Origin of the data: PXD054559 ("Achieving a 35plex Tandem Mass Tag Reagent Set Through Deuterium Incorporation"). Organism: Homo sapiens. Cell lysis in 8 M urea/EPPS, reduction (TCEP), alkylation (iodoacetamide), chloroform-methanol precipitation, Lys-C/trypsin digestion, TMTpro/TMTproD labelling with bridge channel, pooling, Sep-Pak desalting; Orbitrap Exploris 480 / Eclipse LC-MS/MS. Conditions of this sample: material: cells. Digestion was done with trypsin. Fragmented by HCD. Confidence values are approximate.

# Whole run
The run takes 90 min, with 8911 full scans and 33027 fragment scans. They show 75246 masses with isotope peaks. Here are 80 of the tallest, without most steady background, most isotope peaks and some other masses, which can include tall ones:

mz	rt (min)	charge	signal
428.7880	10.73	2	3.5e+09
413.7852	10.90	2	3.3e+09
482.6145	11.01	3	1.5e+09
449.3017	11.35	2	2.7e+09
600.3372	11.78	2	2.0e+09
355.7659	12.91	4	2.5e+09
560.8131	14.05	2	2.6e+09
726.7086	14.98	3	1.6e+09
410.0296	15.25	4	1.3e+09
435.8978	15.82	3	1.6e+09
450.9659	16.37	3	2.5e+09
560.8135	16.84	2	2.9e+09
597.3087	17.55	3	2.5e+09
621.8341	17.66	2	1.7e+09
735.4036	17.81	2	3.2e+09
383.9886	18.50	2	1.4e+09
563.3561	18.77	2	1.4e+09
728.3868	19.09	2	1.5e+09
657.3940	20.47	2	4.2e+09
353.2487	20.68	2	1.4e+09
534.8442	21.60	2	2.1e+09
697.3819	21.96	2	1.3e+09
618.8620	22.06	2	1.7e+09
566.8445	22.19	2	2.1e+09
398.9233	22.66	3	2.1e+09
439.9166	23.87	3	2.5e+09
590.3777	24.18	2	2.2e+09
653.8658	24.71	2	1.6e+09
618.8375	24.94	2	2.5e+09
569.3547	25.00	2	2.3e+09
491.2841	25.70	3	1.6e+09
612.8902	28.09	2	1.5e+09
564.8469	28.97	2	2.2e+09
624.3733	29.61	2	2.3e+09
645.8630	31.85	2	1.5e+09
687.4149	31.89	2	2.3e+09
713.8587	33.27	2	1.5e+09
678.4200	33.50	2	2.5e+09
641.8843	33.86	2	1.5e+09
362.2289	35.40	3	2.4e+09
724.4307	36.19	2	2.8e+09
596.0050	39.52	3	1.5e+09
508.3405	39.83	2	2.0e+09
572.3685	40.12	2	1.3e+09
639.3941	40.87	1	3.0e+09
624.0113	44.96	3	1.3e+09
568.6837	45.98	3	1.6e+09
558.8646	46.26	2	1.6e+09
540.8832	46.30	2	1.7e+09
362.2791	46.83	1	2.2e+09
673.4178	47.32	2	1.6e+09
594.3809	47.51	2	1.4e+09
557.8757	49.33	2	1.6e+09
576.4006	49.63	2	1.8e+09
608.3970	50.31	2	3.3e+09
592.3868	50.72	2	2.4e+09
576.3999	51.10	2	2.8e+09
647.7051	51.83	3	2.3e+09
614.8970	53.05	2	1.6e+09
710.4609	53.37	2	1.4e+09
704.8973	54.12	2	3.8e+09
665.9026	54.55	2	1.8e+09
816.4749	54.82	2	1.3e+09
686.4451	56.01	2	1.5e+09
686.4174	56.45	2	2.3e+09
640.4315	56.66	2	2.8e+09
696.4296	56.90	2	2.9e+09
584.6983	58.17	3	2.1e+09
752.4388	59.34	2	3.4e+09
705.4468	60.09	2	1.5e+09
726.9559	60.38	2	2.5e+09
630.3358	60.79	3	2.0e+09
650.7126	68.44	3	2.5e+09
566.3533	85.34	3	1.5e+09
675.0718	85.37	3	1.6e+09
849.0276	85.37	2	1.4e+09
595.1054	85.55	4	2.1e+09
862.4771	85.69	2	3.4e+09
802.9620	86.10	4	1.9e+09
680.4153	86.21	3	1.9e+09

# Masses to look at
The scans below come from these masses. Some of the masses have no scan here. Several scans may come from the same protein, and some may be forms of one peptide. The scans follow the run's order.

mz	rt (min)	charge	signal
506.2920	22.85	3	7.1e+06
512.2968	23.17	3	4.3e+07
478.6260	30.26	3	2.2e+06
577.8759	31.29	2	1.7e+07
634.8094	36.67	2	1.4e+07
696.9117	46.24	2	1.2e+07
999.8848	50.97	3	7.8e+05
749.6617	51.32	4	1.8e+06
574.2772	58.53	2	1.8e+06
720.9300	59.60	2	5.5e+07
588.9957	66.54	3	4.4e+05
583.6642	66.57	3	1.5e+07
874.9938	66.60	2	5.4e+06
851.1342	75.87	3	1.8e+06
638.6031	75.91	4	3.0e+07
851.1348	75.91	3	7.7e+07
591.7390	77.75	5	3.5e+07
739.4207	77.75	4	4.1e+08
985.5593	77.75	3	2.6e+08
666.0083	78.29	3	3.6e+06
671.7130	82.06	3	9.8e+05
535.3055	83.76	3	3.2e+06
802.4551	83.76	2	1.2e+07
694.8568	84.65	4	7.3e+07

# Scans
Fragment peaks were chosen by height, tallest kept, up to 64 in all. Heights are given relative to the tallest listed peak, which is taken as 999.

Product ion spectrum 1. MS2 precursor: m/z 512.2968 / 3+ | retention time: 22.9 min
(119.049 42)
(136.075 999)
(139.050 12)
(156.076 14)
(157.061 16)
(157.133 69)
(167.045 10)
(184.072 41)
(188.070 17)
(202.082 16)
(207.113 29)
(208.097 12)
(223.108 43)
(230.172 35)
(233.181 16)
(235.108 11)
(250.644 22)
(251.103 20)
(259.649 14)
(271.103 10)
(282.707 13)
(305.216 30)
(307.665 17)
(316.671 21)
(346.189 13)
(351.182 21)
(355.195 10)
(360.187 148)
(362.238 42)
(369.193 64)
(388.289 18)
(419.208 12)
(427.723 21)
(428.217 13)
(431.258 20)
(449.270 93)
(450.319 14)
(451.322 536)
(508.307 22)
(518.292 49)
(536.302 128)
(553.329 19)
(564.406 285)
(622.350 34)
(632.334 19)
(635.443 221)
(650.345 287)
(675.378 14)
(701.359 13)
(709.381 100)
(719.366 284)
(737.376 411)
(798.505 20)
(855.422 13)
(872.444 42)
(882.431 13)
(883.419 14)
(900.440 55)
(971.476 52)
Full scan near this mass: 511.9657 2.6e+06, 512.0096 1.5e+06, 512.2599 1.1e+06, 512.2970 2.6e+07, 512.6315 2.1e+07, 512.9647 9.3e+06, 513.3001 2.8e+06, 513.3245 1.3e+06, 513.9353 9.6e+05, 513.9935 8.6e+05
Suggested sequence: [+304.2071]-GSSNSYAIK[+304.2071] (firm)
What each peak is: imm. Y = 136.075, SN-18 internal = 184.072, SN internal = 202.082, YA-28 internal = 207.113, SY-28 internal = 223.108, YA internal = 235.108, SY internal = 251.103, y2^2+ = 282.707, cleaved tag = 305.216, b1 = 362.238, b2-18 = 431.258, b2 = 449.270, y1 = 451.322, a3 = 508.307, b3-18 = 518.292, b3 = 536.302, y2 = 564.406, a4 = 622.350, b4-18 = 632.334, y3 = 635.443, b4 = 650.345, a5 = 709.381, b5-18 = 719.366, b5 = 737.376, y4 = 798.505, a6 = 872.444, b6-18 = 882.431, b6-17 = 883.419, b6 = 900.440, b7 = 971.476

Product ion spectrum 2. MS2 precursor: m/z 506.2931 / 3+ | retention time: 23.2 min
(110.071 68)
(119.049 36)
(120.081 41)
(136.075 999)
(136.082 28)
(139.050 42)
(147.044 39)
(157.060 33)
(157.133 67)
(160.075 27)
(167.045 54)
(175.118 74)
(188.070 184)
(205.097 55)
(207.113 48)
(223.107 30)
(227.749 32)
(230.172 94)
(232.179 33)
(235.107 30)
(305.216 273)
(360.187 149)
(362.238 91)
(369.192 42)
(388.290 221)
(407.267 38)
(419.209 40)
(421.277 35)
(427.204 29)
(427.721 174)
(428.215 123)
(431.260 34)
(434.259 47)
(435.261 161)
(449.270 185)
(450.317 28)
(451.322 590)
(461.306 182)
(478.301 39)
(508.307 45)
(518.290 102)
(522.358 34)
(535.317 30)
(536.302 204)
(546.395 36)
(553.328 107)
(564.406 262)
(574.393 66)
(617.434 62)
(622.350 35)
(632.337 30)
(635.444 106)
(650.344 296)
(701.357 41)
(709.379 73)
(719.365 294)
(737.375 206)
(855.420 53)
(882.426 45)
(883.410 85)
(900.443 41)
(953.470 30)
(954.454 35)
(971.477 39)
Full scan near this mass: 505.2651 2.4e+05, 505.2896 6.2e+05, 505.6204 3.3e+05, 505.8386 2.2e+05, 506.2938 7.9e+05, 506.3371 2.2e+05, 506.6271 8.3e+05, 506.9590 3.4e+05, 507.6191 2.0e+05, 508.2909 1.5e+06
Suggested sequence: no peptide assigned

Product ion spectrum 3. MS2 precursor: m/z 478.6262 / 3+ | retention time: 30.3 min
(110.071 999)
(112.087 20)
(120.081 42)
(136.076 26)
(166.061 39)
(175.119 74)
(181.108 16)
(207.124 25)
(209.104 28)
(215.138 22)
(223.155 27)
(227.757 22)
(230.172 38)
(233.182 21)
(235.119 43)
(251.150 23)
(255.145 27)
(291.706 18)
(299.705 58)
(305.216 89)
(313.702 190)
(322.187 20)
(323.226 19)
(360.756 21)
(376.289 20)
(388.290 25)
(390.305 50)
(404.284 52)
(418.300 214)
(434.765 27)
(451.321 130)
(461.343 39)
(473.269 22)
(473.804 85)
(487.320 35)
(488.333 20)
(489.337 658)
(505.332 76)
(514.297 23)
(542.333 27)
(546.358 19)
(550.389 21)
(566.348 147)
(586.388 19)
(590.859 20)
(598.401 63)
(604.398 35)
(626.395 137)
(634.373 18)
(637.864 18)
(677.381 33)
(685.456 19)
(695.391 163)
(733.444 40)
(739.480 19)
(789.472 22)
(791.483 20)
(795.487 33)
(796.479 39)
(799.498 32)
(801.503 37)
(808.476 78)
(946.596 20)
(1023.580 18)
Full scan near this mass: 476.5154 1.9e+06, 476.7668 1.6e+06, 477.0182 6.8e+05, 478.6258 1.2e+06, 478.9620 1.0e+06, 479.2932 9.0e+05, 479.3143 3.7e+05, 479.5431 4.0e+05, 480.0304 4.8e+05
Suggested sequence: [+304.2071]-LAHLEDK[+304.2071] (firm)
What each peak is: imm. H = 110.071, AH-28 internal = 181.108, AH internal = 209.104, HL-28 internal = 223.155, HL internal = 251.150, cleaved tag = 305.216, b3^2+ = 313.702, AHL internal = 322.187, a1 = 390.305, b1 = 418.300, b5^2+ = 434.765, y1 = 451.321, a2 = 461.343, y5^2+ = 473.269, b2 = 489.337, y2 = 566.348, a3 = 598.401, b3 = 626.395, y3-18 = 677.381, y3 = 695.391, b4 = 739.480, y4 = 808.476

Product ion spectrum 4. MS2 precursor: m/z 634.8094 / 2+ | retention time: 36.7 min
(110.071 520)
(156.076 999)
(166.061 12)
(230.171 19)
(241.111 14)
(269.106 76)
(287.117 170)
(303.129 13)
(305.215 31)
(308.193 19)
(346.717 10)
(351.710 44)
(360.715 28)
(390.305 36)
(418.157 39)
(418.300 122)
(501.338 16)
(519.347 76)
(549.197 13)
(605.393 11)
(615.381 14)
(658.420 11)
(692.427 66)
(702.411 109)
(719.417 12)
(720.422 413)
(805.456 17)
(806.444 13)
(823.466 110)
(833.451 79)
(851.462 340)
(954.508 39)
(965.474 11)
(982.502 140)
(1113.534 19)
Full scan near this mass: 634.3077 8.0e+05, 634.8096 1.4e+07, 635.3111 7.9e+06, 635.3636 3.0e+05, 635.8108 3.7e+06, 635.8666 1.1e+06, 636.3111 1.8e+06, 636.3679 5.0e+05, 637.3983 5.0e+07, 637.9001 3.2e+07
Suggested sequence: [+304.2071]-LTNSMMMH (firm)
What each peak is: imm. H = 110.071, y1 = 156.076, y2-18 = 269.106, y2 = 287.117, TNS internal = 303.129, cleaved tag = 305.215, a1 = 390.305, y3 = 418.157, b1 = 418.300, b2-18 = 501.338, b2 = 519.347, y4 = 549.197, a3 = 605.393, b3-18 = 615.381, a4 = 692.427, b4-18 = 702.411, b4 = 720.422, a5 = 823.466, b5-18 = 833.451, b5 = 851.462, a6 = 954.508, b6-17 = 965.474, b6 = 982.502, b7 = 1113.534

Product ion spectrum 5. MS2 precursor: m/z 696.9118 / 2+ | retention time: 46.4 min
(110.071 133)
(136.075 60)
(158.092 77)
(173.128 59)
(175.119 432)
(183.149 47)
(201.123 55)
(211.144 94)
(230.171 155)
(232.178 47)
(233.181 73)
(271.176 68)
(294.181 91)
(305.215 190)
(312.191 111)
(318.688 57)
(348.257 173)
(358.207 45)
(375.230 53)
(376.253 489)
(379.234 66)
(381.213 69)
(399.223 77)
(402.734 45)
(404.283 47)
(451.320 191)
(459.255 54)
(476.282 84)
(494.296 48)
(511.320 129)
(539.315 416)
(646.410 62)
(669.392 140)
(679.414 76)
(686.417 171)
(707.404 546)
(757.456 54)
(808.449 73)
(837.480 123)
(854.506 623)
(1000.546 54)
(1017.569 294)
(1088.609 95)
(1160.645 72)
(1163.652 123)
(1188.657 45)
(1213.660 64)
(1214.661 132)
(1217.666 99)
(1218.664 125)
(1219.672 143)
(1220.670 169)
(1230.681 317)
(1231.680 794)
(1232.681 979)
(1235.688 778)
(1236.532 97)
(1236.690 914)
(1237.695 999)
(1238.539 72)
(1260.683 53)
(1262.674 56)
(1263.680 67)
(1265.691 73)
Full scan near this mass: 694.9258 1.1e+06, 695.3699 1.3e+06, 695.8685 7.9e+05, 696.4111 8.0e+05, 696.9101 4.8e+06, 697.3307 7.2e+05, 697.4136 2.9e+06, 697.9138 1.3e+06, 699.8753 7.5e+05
Suggested sequence: [+304.2071]-AYPAPLTSIR (firm)
What each peak is: imm. Y = 136.075, y1-17 = 158.092, y1 = 175.119, y2-17 = 271.176, PLT-18 internal = 294.181, cleaved tag = 305.215, PLT internal = 312.191, a1 = 348.257, y3-17 = 358.207, y3 = 375.230, b1 = 376.253, y7^2+ = 379.234, PLTS internal = 399.223, y4-17 = 459.255, y4 = 476.282, a2 = 511.320, b2 = 539.315, y6-17 = 669.392, y6 = 686.417, b4 = 707.404, y7 = 757.456, y8-17 = 837.480, y8 = 854.506, y9-17 = 1000.546, y9 = 1017.569

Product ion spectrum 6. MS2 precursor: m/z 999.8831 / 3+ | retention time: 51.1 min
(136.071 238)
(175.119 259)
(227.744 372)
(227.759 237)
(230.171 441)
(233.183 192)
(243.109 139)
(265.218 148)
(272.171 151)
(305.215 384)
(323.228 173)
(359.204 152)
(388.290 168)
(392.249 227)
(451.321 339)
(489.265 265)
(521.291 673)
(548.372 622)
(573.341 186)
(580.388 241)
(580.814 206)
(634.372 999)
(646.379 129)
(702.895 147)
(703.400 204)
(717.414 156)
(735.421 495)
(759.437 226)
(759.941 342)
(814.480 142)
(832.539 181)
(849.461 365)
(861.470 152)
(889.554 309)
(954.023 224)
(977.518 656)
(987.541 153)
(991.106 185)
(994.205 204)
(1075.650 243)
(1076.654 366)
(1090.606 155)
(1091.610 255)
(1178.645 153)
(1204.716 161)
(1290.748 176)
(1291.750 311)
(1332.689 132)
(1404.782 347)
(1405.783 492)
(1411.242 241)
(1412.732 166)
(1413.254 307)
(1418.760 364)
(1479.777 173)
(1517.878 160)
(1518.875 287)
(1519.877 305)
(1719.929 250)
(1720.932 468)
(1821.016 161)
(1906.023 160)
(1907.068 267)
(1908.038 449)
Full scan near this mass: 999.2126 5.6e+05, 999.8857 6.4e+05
Suggested sequence: [+304.2071]-SEITNQLSVSDINSQSVGGARPK[+304.2071] selected as M+2 (firm)
What each peak is: cleaved tag = 305.215, b1 = 392.249, y1 = 451.321, b2 = 521.291, y2 = 548.372, b3 = 634.372, y11^2+ = 702.895, y11^2+ M+1 = 703.400, b4-18 = 717.414, b4 = 735.421, y12^2+ = 759.437, y12^2+ M+1 = 759.941, y5 = 832.539, b5 = 849.461, y6 = 889.554, b6 = 977.518, y8 = 1075.650, y8 M+1 = 1076.654, b7 = 1090.606, b7 M+1 = 1091.610, y10 = 1290.748, y10 M+1 = 1291.750, y11 = 1404.782, y11 M+1 = 1405.783, y12 = 1517.878, y12 M+1 = 1518.875, y12 M+2 = 1519.877, y14 = 1719.929, y14 M+1 = 1720.932, y16 = 1906.023

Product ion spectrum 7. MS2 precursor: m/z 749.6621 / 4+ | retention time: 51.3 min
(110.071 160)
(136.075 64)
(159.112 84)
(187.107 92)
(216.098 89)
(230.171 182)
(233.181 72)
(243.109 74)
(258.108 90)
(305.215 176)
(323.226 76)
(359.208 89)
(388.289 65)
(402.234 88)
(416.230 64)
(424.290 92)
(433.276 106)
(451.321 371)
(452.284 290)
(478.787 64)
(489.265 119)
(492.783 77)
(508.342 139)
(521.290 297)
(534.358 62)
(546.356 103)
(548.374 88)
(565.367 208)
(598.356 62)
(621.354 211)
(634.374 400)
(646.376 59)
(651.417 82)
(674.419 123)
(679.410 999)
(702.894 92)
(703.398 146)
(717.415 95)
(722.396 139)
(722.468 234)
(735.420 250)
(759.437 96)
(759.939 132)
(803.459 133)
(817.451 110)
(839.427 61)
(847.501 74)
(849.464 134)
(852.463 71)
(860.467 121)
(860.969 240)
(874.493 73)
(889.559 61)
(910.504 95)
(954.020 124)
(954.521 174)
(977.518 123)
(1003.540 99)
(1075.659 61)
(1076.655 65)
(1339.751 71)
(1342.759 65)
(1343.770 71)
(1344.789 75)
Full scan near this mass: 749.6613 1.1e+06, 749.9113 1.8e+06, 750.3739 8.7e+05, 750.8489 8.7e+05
Suggested sequence: [+304.2071]-SEITNQLSVSDINSQSVGGARPK[+304.2071] (firm)
What each peak is: cleaved tag = 305.215, y1 = 451.321, b2 = 521.290, y2 = 548.374, b3 = 634.374, y11^2+ = 702.894, y11^2+ M+1 = 703.398, b4-18 = 717.415, b4 = 735.420, y12^2+ = 759.437, y12^2+ M+1 = 759.939, b5 = 849.464, y14^2+ = 860.467, y14^2+ M+1 = 860.969, y6 = 889.559, b6 = 977.518, y8 = 1075.659, y8 M+1 = 1076.655

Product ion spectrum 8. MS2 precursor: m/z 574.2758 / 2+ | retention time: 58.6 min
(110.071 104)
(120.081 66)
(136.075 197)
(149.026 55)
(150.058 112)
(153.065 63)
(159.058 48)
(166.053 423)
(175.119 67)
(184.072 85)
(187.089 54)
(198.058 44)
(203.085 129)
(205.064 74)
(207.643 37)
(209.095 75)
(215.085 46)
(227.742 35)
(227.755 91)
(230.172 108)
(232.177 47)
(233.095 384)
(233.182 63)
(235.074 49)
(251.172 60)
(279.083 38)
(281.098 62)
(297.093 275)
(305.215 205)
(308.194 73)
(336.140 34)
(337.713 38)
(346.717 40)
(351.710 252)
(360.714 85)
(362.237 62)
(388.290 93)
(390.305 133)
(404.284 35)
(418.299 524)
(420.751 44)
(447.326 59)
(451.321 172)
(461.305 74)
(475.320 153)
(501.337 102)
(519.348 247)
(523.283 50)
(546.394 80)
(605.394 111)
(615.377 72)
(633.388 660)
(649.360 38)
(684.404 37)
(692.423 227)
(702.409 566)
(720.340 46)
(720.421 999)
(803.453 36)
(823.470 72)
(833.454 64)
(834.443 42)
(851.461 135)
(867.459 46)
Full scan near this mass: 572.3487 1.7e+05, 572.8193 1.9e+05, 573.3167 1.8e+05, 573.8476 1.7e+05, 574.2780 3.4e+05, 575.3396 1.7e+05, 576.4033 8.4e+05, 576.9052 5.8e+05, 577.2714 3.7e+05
Compared with scan 4, the neutral mass is about 121.07 Da lighter. The peaks in common include that scan's b1, b2, b4 and b5. Shifted by that mass: scan 4's y2 to 166.053 (y1 here), y3 to 297.093 (y2 here).
Suggested sequence: [+304.2071]-LTNSMMM[+15.9949] (good); alternatively [+304.2071]-LTNSMM[+15.9949]M (speculative)
The peaks do not settle the modification site.
What each peak is (first sequence): y1 = 166.053, y2-64 = 233.095, y2-18 = 279.083, y2 = 297.093, cleaved tag = 305.215, a1 = 390.305, b1 = 418.299, b2-18 = 501.337, b2 = 519.348, a3 = 605.394, b3-18 = 615.377, b3 = 633.388, a4 = 692.423, b4-18 = 702.409, b4 = 720.421, a5 = 823.470, b5-18 = 833.454, b5 = 851.461

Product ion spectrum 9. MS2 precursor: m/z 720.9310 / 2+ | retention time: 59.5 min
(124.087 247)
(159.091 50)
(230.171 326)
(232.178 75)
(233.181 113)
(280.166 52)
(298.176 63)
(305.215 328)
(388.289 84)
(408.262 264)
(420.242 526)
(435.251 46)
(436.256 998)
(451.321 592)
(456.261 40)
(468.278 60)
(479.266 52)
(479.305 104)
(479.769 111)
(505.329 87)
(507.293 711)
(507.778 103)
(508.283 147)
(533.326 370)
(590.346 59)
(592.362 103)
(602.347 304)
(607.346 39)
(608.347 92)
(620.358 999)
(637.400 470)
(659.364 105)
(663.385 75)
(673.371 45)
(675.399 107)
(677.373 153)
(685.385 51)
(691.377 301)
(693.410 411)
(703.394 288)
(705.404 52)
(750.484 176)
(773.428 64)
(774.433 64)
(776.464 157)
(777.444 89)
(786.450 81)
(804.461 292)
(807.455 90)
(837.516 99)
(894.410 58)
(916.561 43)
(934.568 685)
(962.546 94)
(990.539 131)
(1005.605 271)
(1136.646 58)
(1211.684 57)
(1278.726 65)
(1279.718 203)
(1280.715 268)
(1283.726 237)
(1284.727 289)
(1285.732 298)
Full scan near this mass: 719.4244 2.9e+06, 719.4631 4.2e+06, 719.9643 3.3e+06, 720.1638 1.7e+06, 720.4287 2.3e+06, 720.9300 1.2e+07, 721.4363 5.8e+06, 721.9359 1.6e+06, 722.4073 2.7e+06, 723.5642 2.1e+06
Suggested sequence: [+304.2071]-MAPSLWK[+304.2071] (firm)
What each peak is: imm. W = 159.091, PSL-18 internal = 280.166, PSL internal = 298.176, cleaved tag = 305.215, a1 = 408.262, b1 = 436.256, y1 = 451.321, b2 = 507.293, y2 = 637.400, a4 = 663.385, b4-18 = 673.371, b4 = 691.377, y3 = 750.484, a5 = 776.464, b5-18 = 786.450, b5 = 804.461, y4 = 837.516, y5-18 = 916.561, y5 = 934.568, a6 = 962.546, b6 = 990.539, y6 = 1005.605

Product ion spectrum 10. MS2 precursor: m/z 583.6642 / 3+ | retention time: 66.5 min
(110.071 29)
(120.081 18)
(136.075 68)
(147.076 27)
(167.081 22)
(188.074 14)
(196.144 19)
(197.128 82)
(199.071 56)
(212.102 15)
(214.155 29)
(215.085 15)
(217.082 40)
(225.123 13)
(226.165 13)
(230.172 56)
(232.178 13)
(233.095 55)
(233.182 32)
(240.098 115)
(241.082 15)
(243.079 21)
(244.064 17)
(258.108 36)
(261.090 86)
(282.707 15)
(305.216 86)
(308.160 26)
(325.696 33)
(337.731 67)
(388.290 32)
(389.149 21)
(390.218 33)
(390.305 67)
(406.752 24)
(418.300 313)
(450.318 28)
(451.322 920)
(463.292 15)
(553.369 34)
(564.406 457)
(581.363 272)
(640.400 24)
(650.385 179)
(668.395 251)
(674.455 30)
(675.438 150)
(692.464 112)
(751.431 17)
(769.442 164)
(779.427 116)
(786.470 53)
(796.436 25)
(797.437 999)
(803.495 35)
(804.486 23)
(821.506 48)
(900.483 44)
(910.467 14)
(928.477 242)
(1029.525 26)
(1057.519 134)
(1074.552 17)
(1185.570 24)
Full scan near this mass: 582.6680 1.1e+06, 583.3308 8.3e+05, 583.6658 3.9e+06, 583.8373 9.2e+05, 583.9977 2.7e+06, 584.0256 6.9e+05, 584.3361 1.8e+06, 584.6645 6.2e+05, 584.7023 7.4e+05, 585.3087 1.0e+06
Suggested sequence: [+304.2071]-LYSEMEQLK[+304.2071] (firm)
What each peak is: imm. Y = 136.075, SE-18 internal = 199.071, SE internal = 217.082, y1^2+ = 226.165, EM-28 internal = 233.095, EQ-18 internal = 240.098, EM-18 internal = 243.079, EQ internal = 258.108, EM internal = 261.090, y2^2+ = 282.707, cleaved tag = 305.216, MEQ internal = 389.149, a1 = 390.305, b1 = 418.300, y1 = 451.322, a2 = 553.369, y2 = 564.406, b2 = 581.363, a3 = 640.400, b3-18 = 650.385, b3 = 668.395, y3-18 = 674.455, y3-17 = 675.438, y3 = 692.464, a4 = 769.442, b4-18 = 779.427, b4 = 797.437, y4-18 = 803.495, y4-17 = 804.486, y4 = 821.506, a5 = 900.483, b5-18 = 910.467, b5 = 928.477, a6 = 1029.525, b6 = 1057.519, b7 = 1185.570

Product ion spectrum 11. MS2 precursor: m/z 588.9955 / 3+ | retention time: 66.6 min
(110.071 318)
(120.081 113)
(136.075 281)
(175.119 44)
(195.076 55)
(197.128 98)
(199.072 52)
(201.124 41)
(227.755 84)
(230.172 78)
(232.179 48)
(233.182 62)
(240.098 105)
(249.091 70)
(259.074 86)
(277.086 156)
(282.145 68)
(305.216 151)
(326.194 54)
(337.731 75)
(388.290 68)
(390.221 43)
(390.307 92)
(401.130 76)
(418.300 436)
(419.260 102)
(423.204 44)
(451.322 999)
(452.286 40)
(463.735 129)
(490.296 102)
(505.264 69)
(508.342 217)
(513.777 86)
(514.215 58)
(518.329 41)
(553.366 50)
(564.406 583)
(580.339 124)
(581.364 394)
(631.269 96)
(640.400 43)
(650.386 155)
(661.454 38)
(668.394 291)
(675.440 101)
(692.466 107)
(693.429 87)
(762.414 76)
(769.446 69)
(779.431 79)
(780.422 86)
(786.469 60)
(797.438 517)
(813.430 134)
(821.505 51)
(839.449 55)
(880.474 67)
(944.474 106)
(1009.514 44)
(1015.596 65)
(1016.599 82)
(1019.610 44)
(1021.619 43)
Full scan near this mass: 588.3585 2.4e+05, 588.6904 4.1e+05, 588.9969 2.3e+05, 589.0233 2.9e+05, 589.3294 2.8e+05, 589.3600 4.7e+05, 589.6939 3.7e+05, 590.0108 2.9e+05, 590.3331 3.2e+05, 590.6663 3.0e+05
Relative to scan 10, the neutral mass is about 15.99 Da heavier. Recurring here: that scan's b1, b2, b3, b4, y1, y2, y3 and y4. Moved by the same mass: scan 10's b5 to 944.474.
Suggested sequence: [+304.2071]-LYSEM[+15.9949]EQLK[+304.2071] (firm)
What each peak is: imm. Y = 136.075, EM[+15.9949]-28 internal = 249.091, EM[+15.9949]-18 internal = 259.074, EM[+15.9949] internal = 277.086, cleaved tag = 305.216, a1 = 390.307, b1 = 418.300, y1 = 451.322, a2 = 553.366, y2 = 564.406, b2 = 581.364, a3 = 640.400, b3-18 = 650.386, b3 = 668.394, y3-17 = 675.440, y3 = 692.466, a4 = 769.446, b4-18 = 779.431, b4 = 797.438, y4 = 821.505, b5-64 = 880.474, b5 = 944.474, b6-64 = 1009.514

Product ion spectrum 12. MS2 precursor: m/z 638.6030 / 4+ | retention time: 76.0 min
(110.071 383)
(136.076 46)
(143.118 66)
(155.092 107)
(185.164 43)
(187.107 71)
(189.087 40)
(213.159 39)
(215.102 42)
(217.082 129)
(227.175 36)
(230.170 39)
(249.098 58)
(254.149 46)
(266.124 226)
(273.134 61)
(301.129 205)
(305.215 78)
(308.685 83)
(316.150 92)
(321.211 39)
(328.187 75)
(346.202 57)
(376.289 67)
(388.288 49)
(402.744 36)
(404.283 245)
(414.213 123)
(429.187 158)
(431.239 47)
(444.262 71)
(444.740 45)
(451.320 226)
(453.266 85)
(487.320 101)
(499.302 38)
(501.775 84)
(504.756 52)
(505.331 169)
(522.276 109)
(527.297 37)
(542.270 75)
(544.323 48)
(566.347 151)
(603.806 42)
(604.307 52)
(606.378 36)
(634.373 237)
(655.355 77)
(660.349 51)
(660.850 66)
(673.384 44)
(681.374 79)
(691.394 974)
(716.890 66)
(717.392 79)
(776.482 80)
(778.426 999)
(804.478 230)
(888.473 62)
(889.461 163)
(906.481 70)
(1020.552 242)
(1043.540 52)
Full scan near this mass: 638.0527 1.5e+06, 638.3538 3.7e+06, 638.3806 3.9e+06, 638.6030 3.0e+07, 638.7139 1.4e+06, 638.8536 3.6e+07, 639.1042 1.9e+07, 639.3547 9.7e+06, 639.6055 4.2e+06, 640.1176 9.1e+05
Suggested sequence: [+304.2071]-VTEGLTDVILYHQPDDK[+304.2071] (firm)
What each peak is: imm. H = 110.071, imm. Y = 136.076, VI-28 internal = 185.164, DV-28 internal = 187.107, TD-28 internal = 189.087, VI internal = 213.159, DV internal = 215.102, TD internal = 217.082, IL internal = 227.175, HQ internal = 266.124, YH-28 internal = 273.134, YH internal = 301.129, cleaved tag = 305.215, TDV internal = 316.150, DVI internal = 328.187, a1 = 376.289, b1 = 404.283, LYH internal = 414.213, YHQ internal = 429.187, y5-18^2+ = 444.740, y1 = 451.320, b2-18 = 487.320, b2 = 505.331, y6^2+ = 522.276, ILYH internal = 527.297, LYHQ internal = 542.270, y2 = 566.347, y7^2+ = 603.806, y7^2+ M+1 = 604.307, a3 = 606.378, b3 = 634.373, y8^2+ = 660.349, y8^2+ M+1 = 660.850, b4-18 = 673.384, y3 = 681.374, b4 = 691.394, y9^2+ = 716.890, y9^2+ M+1 = 717.392, a5 = 776.482, y4 = 778.426, b5 = 804.478, y5-18 = 888.473, y5-17 = 889.461, y5 = 906.481, b7 = 1020.552, y6 = 1043.540

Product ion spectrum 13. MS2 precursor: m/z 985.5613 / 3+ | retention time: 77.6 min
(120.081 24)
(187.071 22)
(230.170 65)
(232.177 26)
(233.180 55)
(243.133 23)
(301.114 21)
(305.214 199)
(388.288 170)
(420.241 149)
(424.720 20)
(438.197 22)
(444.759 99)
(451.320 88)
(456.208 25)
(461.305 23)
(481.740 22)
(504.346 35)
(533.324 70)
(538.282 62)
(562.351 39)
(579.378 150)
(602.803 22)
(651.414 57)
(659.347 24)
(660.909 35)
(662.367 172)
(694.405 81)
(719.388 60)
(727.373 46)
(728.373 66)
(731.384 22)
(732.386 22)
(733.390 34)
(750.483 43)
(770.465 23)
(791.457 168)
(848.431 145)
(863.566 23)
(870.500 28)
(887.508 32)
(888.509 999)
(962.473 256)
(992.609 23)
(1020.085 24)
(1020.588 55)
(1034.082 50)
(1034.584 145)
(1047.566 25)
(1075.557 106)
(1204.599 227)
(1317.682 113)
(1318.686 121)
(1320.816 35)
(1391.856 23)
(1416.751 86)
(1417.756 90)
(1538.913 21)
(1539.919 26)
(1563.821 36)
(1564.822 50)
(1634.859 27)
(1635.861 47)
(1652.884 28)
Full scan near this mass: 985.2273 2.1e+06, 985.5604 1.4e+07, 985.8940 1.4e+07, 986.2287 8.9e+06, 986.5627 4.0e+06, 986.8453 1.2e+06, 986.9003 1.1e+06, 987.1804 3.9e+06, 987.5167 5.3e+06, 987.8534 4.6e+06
Suggested sequence: [+304.2071]-DLEGENIEIVFAK[+304.2071]PPDQK[+304.2071] (firm)
What each peak is: imm. F = 120.081, EG internal = 187.071, LE internal = 243.133, GEN internal = 301.114, cleaved tag = 305.214, b1 = 420.241, PPDQ internal = 438.197, y5^2+ = 444.759, y1 = 451.320, AK[+304.2071] internal = 504.346, b2 = 533.324, y2-17 = 562.351, y2 = 579.378, FAK[+304.2071] internal = 651.414, y6^2+ = 660.909, b3 = 662.367, y3 = 694.405, b4 = 719.388, VFAK[+304.2071] internal = 750.483, y4 = 791.457, b5 = 848.431, y5-18 = 870.500, y5 = 888.509, b6 = 962.473, b13^2+ = 1034.082, a7 = 1047.566, b7 = 1075.557, b8 = 1204.599, b9 = 1317.682, b9 M+1 = 1318.686, y6 = 1320.816, y7 = 1391.856, b10 = 1416.751, b10 M+1 = 1417.756, y8 = 1538.913, y8 M+1 = 1539.919, b11 = 1563.821, b11 M+1 = 1564.822, b12 = 1634.859, b12 M+1 = 1635.861

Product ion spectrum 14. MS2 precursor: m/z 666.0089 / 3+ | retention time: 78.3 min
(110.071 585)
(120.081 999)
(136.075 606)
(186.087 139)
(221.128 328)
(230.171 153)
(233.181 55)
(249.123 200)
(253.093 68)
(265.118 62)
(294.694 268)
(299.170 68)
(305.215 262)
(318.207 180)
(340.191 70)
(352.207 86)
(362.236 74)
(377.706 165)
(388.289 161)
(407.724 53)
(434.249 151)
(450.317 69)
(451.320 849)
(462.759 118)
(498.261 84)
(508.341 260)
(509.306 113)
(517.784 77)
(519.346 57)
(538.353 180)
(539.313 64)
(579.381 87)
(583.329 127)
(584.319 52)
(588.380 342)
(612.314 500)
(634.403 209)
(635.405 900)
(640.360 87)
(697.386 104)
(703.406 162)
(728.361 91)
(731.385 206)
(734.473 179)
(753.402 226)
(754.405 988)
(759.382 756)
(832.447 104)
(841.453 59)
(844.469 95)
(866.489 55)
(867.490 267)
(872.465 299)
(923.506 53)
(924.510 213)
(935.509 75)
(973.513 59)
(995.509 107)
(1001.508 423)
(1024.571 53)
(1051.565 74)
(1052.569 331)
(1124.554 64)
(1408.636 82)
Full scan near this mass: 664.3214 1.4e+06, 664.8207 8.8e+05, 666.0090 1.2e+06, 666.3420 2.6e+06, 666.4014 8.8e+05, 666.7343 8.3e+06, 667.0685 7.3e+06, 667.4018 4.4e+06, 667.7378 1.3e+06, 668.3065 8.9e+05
Suggested sequence: [+304.2071]-GFCFLEYEDHK[+304.2071] (firm)
What each peak is: imm. H = 110.071, imm. F = 120.081, imm. Y = 136.075, DH internal = 253.093, y2^2+ = 294.694, cleaved tag = 305.215, y3^2+ = 352.207, b1 = 362.236, y4-18^2+ = 407.724, y1 = 451.320, y5^2+ = 498.261, b2 = 509.306, a3 = 584.319, y2 = 588.380, b3 = 612.314, y3 = 703.406, a4 = 731.385, b4 = 759.382, y4 = 832.447, a5 = 844.469, b5 = 872.465, a6 = 973.513, y5 = 995.509, b6 = 1001.508, y6 = 1124.554, b9 = 1408.636

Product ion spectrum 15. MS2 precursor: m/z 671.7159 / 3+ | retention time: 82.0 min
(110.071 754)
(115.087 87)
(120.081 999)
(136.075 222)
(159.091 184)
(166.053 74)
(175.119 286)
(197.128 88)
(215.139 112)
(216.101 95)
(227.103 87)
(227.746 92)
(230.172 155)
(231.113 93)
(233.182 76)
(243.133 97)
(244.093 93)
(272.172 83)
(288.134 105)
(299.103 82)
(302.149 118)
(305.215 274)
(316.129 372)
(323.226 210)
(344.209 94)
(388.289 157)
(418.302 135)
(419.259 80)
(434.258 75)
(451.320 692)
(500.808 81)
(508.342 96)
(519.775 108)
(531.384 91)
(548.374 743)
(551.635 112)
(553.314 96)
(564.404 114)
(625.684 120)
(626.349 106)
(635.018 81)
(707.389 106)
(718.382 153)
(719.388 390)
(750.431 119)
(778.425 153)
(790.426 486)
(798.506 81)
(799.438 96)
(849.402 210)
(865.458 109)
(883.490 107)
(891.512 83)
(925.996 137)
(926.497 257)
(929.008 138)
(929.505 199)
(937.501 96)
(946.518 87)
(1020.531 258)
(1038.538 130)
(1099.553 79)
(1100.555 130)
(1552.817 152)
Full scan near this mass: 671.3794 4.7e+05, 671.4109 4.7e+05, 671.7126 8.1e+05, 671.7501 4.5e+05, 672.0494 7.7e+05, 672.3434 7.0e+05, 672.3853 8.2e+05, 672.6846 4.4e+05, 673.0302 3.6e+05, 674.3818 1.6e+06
Suggested sequence: [+304.2071]-RPEILSFFSTNLQR selected as M+1 (tentative)
What each peak is: imm. F = 120.081, y1 = 175.119, cleaved tag = 305.215, b3^2+ = 344.209, b6^2+ = 500.808, y6 = 718.382, y6 M+1 = 719.388, b11-17^2+ = 790.426, y7 = 865.458, y9 = 1099.553, y9 M+1 = 1100.555

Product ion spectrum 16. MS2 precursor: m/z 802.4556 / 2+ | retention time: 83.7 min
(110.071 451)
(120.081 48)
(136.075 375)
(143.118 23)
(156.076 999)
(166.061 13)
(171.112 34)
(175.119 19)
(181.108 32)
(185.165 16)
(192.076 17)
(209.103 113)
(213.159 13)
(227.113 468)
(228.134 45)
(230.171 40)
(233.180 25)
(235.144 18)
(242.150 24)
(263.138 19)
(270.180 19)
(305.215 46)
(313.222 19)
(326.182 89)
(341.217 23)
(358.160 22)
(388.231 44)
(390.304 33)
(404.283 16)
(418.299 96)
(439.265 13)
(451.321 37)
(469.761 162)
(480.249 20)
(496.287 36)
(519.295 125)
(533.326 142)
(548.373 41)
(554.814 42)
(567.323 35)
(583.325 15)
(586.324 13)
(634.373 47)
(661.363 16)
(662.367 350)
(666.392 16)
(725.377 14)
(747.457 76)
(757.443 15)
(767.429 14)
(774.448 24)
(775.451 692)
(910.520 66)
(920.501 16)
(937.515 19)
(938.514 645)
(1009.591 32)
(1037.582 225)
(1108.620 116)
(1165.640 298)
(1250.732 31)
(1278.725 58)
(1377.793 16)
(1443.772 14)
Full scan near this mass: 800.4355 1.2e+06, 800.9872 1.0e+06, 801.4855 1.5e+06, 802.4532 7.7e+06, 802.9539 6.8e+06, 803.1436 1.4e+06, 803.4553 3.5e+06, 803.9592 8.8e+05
Suggested sequence: [+304.2071]-LDEIYVAGLVAH (firm)
What each peak is: imm. H = 110.071, imm. Y = 136.075, VA-28 internal = 143.118, y1 = 156.076, VA internal = 171.112, LV-28 internal = 185.165, y2-18 = 209.103, LV internal = 213.159, y2 = 227.113, VAG internal = 228.134, YV-28 internal = 235.144, AGL internal = 242.150, YV internal = 263.138, GLV internal = 270.180, cleaved tag = 305.215, y3 = 326.182, VAGL internal = 341.217, DEI internal = 358.160, a1 = 390.304, b1 = 418.299, y4 = 439.265, y5 = 496.287, b2 = 533.326, y6 = 567.323, a3 = 634.373, b3 = 662.367, y7 = 666.392, a4 = 747.457, b4-18 = 757.443, b4 = 775.451, a5 = 910.520, b5-18 = 920.501, b5 = 938.514, a6 = 1009.591, b6 = 1037.582, b7 = 1108.620, b8 = 1165.640, a9 = 1250.732, b9 = 1278.725, b10 = 1377.793

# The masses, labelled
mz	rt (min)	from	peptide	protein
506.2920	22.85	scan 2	no label	-
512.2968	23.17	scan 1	[+304.2071]-GSSNSYAIK[+304.2071]	RPS5
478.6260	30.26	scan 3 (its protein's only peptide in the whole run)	[+304.2071]-LAHLEDK[+304.2071]	LRRC45 (rests on one peptide)
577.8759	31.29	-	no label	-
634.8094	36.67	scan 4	[+304.2071]-LTNSMMMH	RPS5
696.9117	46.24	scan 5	[+304.2071]-AYPAPLTSIR	ZFYVE16
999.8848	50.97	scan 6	[+304.2071]-SEITNQLSVSDINSQSVGGARPK[+304.2071] selected as M+2	ZFYVE16
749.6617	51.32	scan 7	[+304.2071]-SEITNQLSVSDINSQSVGGARPK[+304.2071]	ZFYVE16
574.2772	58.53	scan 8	[+304.2071]-LTNSMMM[+15.9949] (site uncertain)	RPS5
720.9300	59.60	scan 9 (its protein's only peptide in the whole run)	[+304.2071]-MAPSLWK[+304.2071]	MMGT1 (rests on one peptide)
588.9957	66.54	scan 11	[+304.2071]-LYSEM[+15.9949]EQLK[+304.2071]	SHCBP1
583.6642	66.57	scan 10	[+304.2071]-LYSEMEQLK[+304.2071]	SHCBP1
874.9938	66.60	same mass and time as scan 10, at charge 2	[+304.2071]-LYSEMEQLK[+304.2071]	SHCBP1
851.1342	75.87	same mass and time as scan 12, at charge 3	[+304.2071]-VTEGLTDVILYHQPDDK[+304.2071]	SYNCRIP
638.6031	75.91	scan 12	[+304.2071]-VTEGLTDVILYHQPDDK[+304.2071]	SYNCRIP
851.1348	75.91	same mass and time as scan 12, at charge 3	[+304.2071]-VTEGLTDVILYHQPDDK[+304.2071]	SYNCRIP
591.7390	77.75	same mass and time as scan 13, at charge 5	[+304.2071]-DLEGENIEIVFAK[+304.2071]PPDQK[+304.2071]	SYNCRIP
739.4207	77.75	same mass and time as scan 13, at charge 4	[+304.2071]-DLEGENIEIVFAK[+304.2071]PPDQK[+304.2071]	SYNCRIP
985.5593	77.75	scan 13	[+304.2071]-DLEGENIEIVFAK[+304.2071]PPDQK[+304.2071]	SYNCRIP
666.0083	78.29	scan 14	[+304.2071]-GFCFLEYEDHK[+304.2071]	SYNCRIP (or a close relative)
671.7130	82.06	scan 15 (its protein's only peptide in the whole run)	[+304.2071]-RPEILSFFSTNLQR selected as M+1 (uncertain)	INTS1, if the peptide is right (rests on one peptide)
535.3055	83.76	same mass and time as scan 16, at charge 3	[+304.2071]-LDEIYVAGLVAH	SYNCRIP
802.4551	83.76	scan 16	[+304.2071]-LDEIYVAGLVAH	SYNCRIP
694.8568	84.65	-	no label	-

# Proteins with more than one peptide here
- Scans 1, 4 and 8: 3 peptides of Small ribosomal subunit protein uS7 (RPS5, P46782). These scans cover residues 72-79 and 183-191 of its 204 residues.
- Scans 5, 6 and 7: 2 peptides of Zinc finger FYVE domain-containing protein 16 (ZFYVE16, Q7Z3T8). These scans cover residues 628-650 and 1203-1212 of its 1539 residues.
- Scans 12, 13, 14 and 16: 4 peptides of Heterogeneous nuclear ribonucleoprotein Q (SYNCRIP, O60506). These scans cover residues 43-54, 266-282, 287-297 and 395-412 of its 623 residues. 1 of the peptides could also come from a close relative.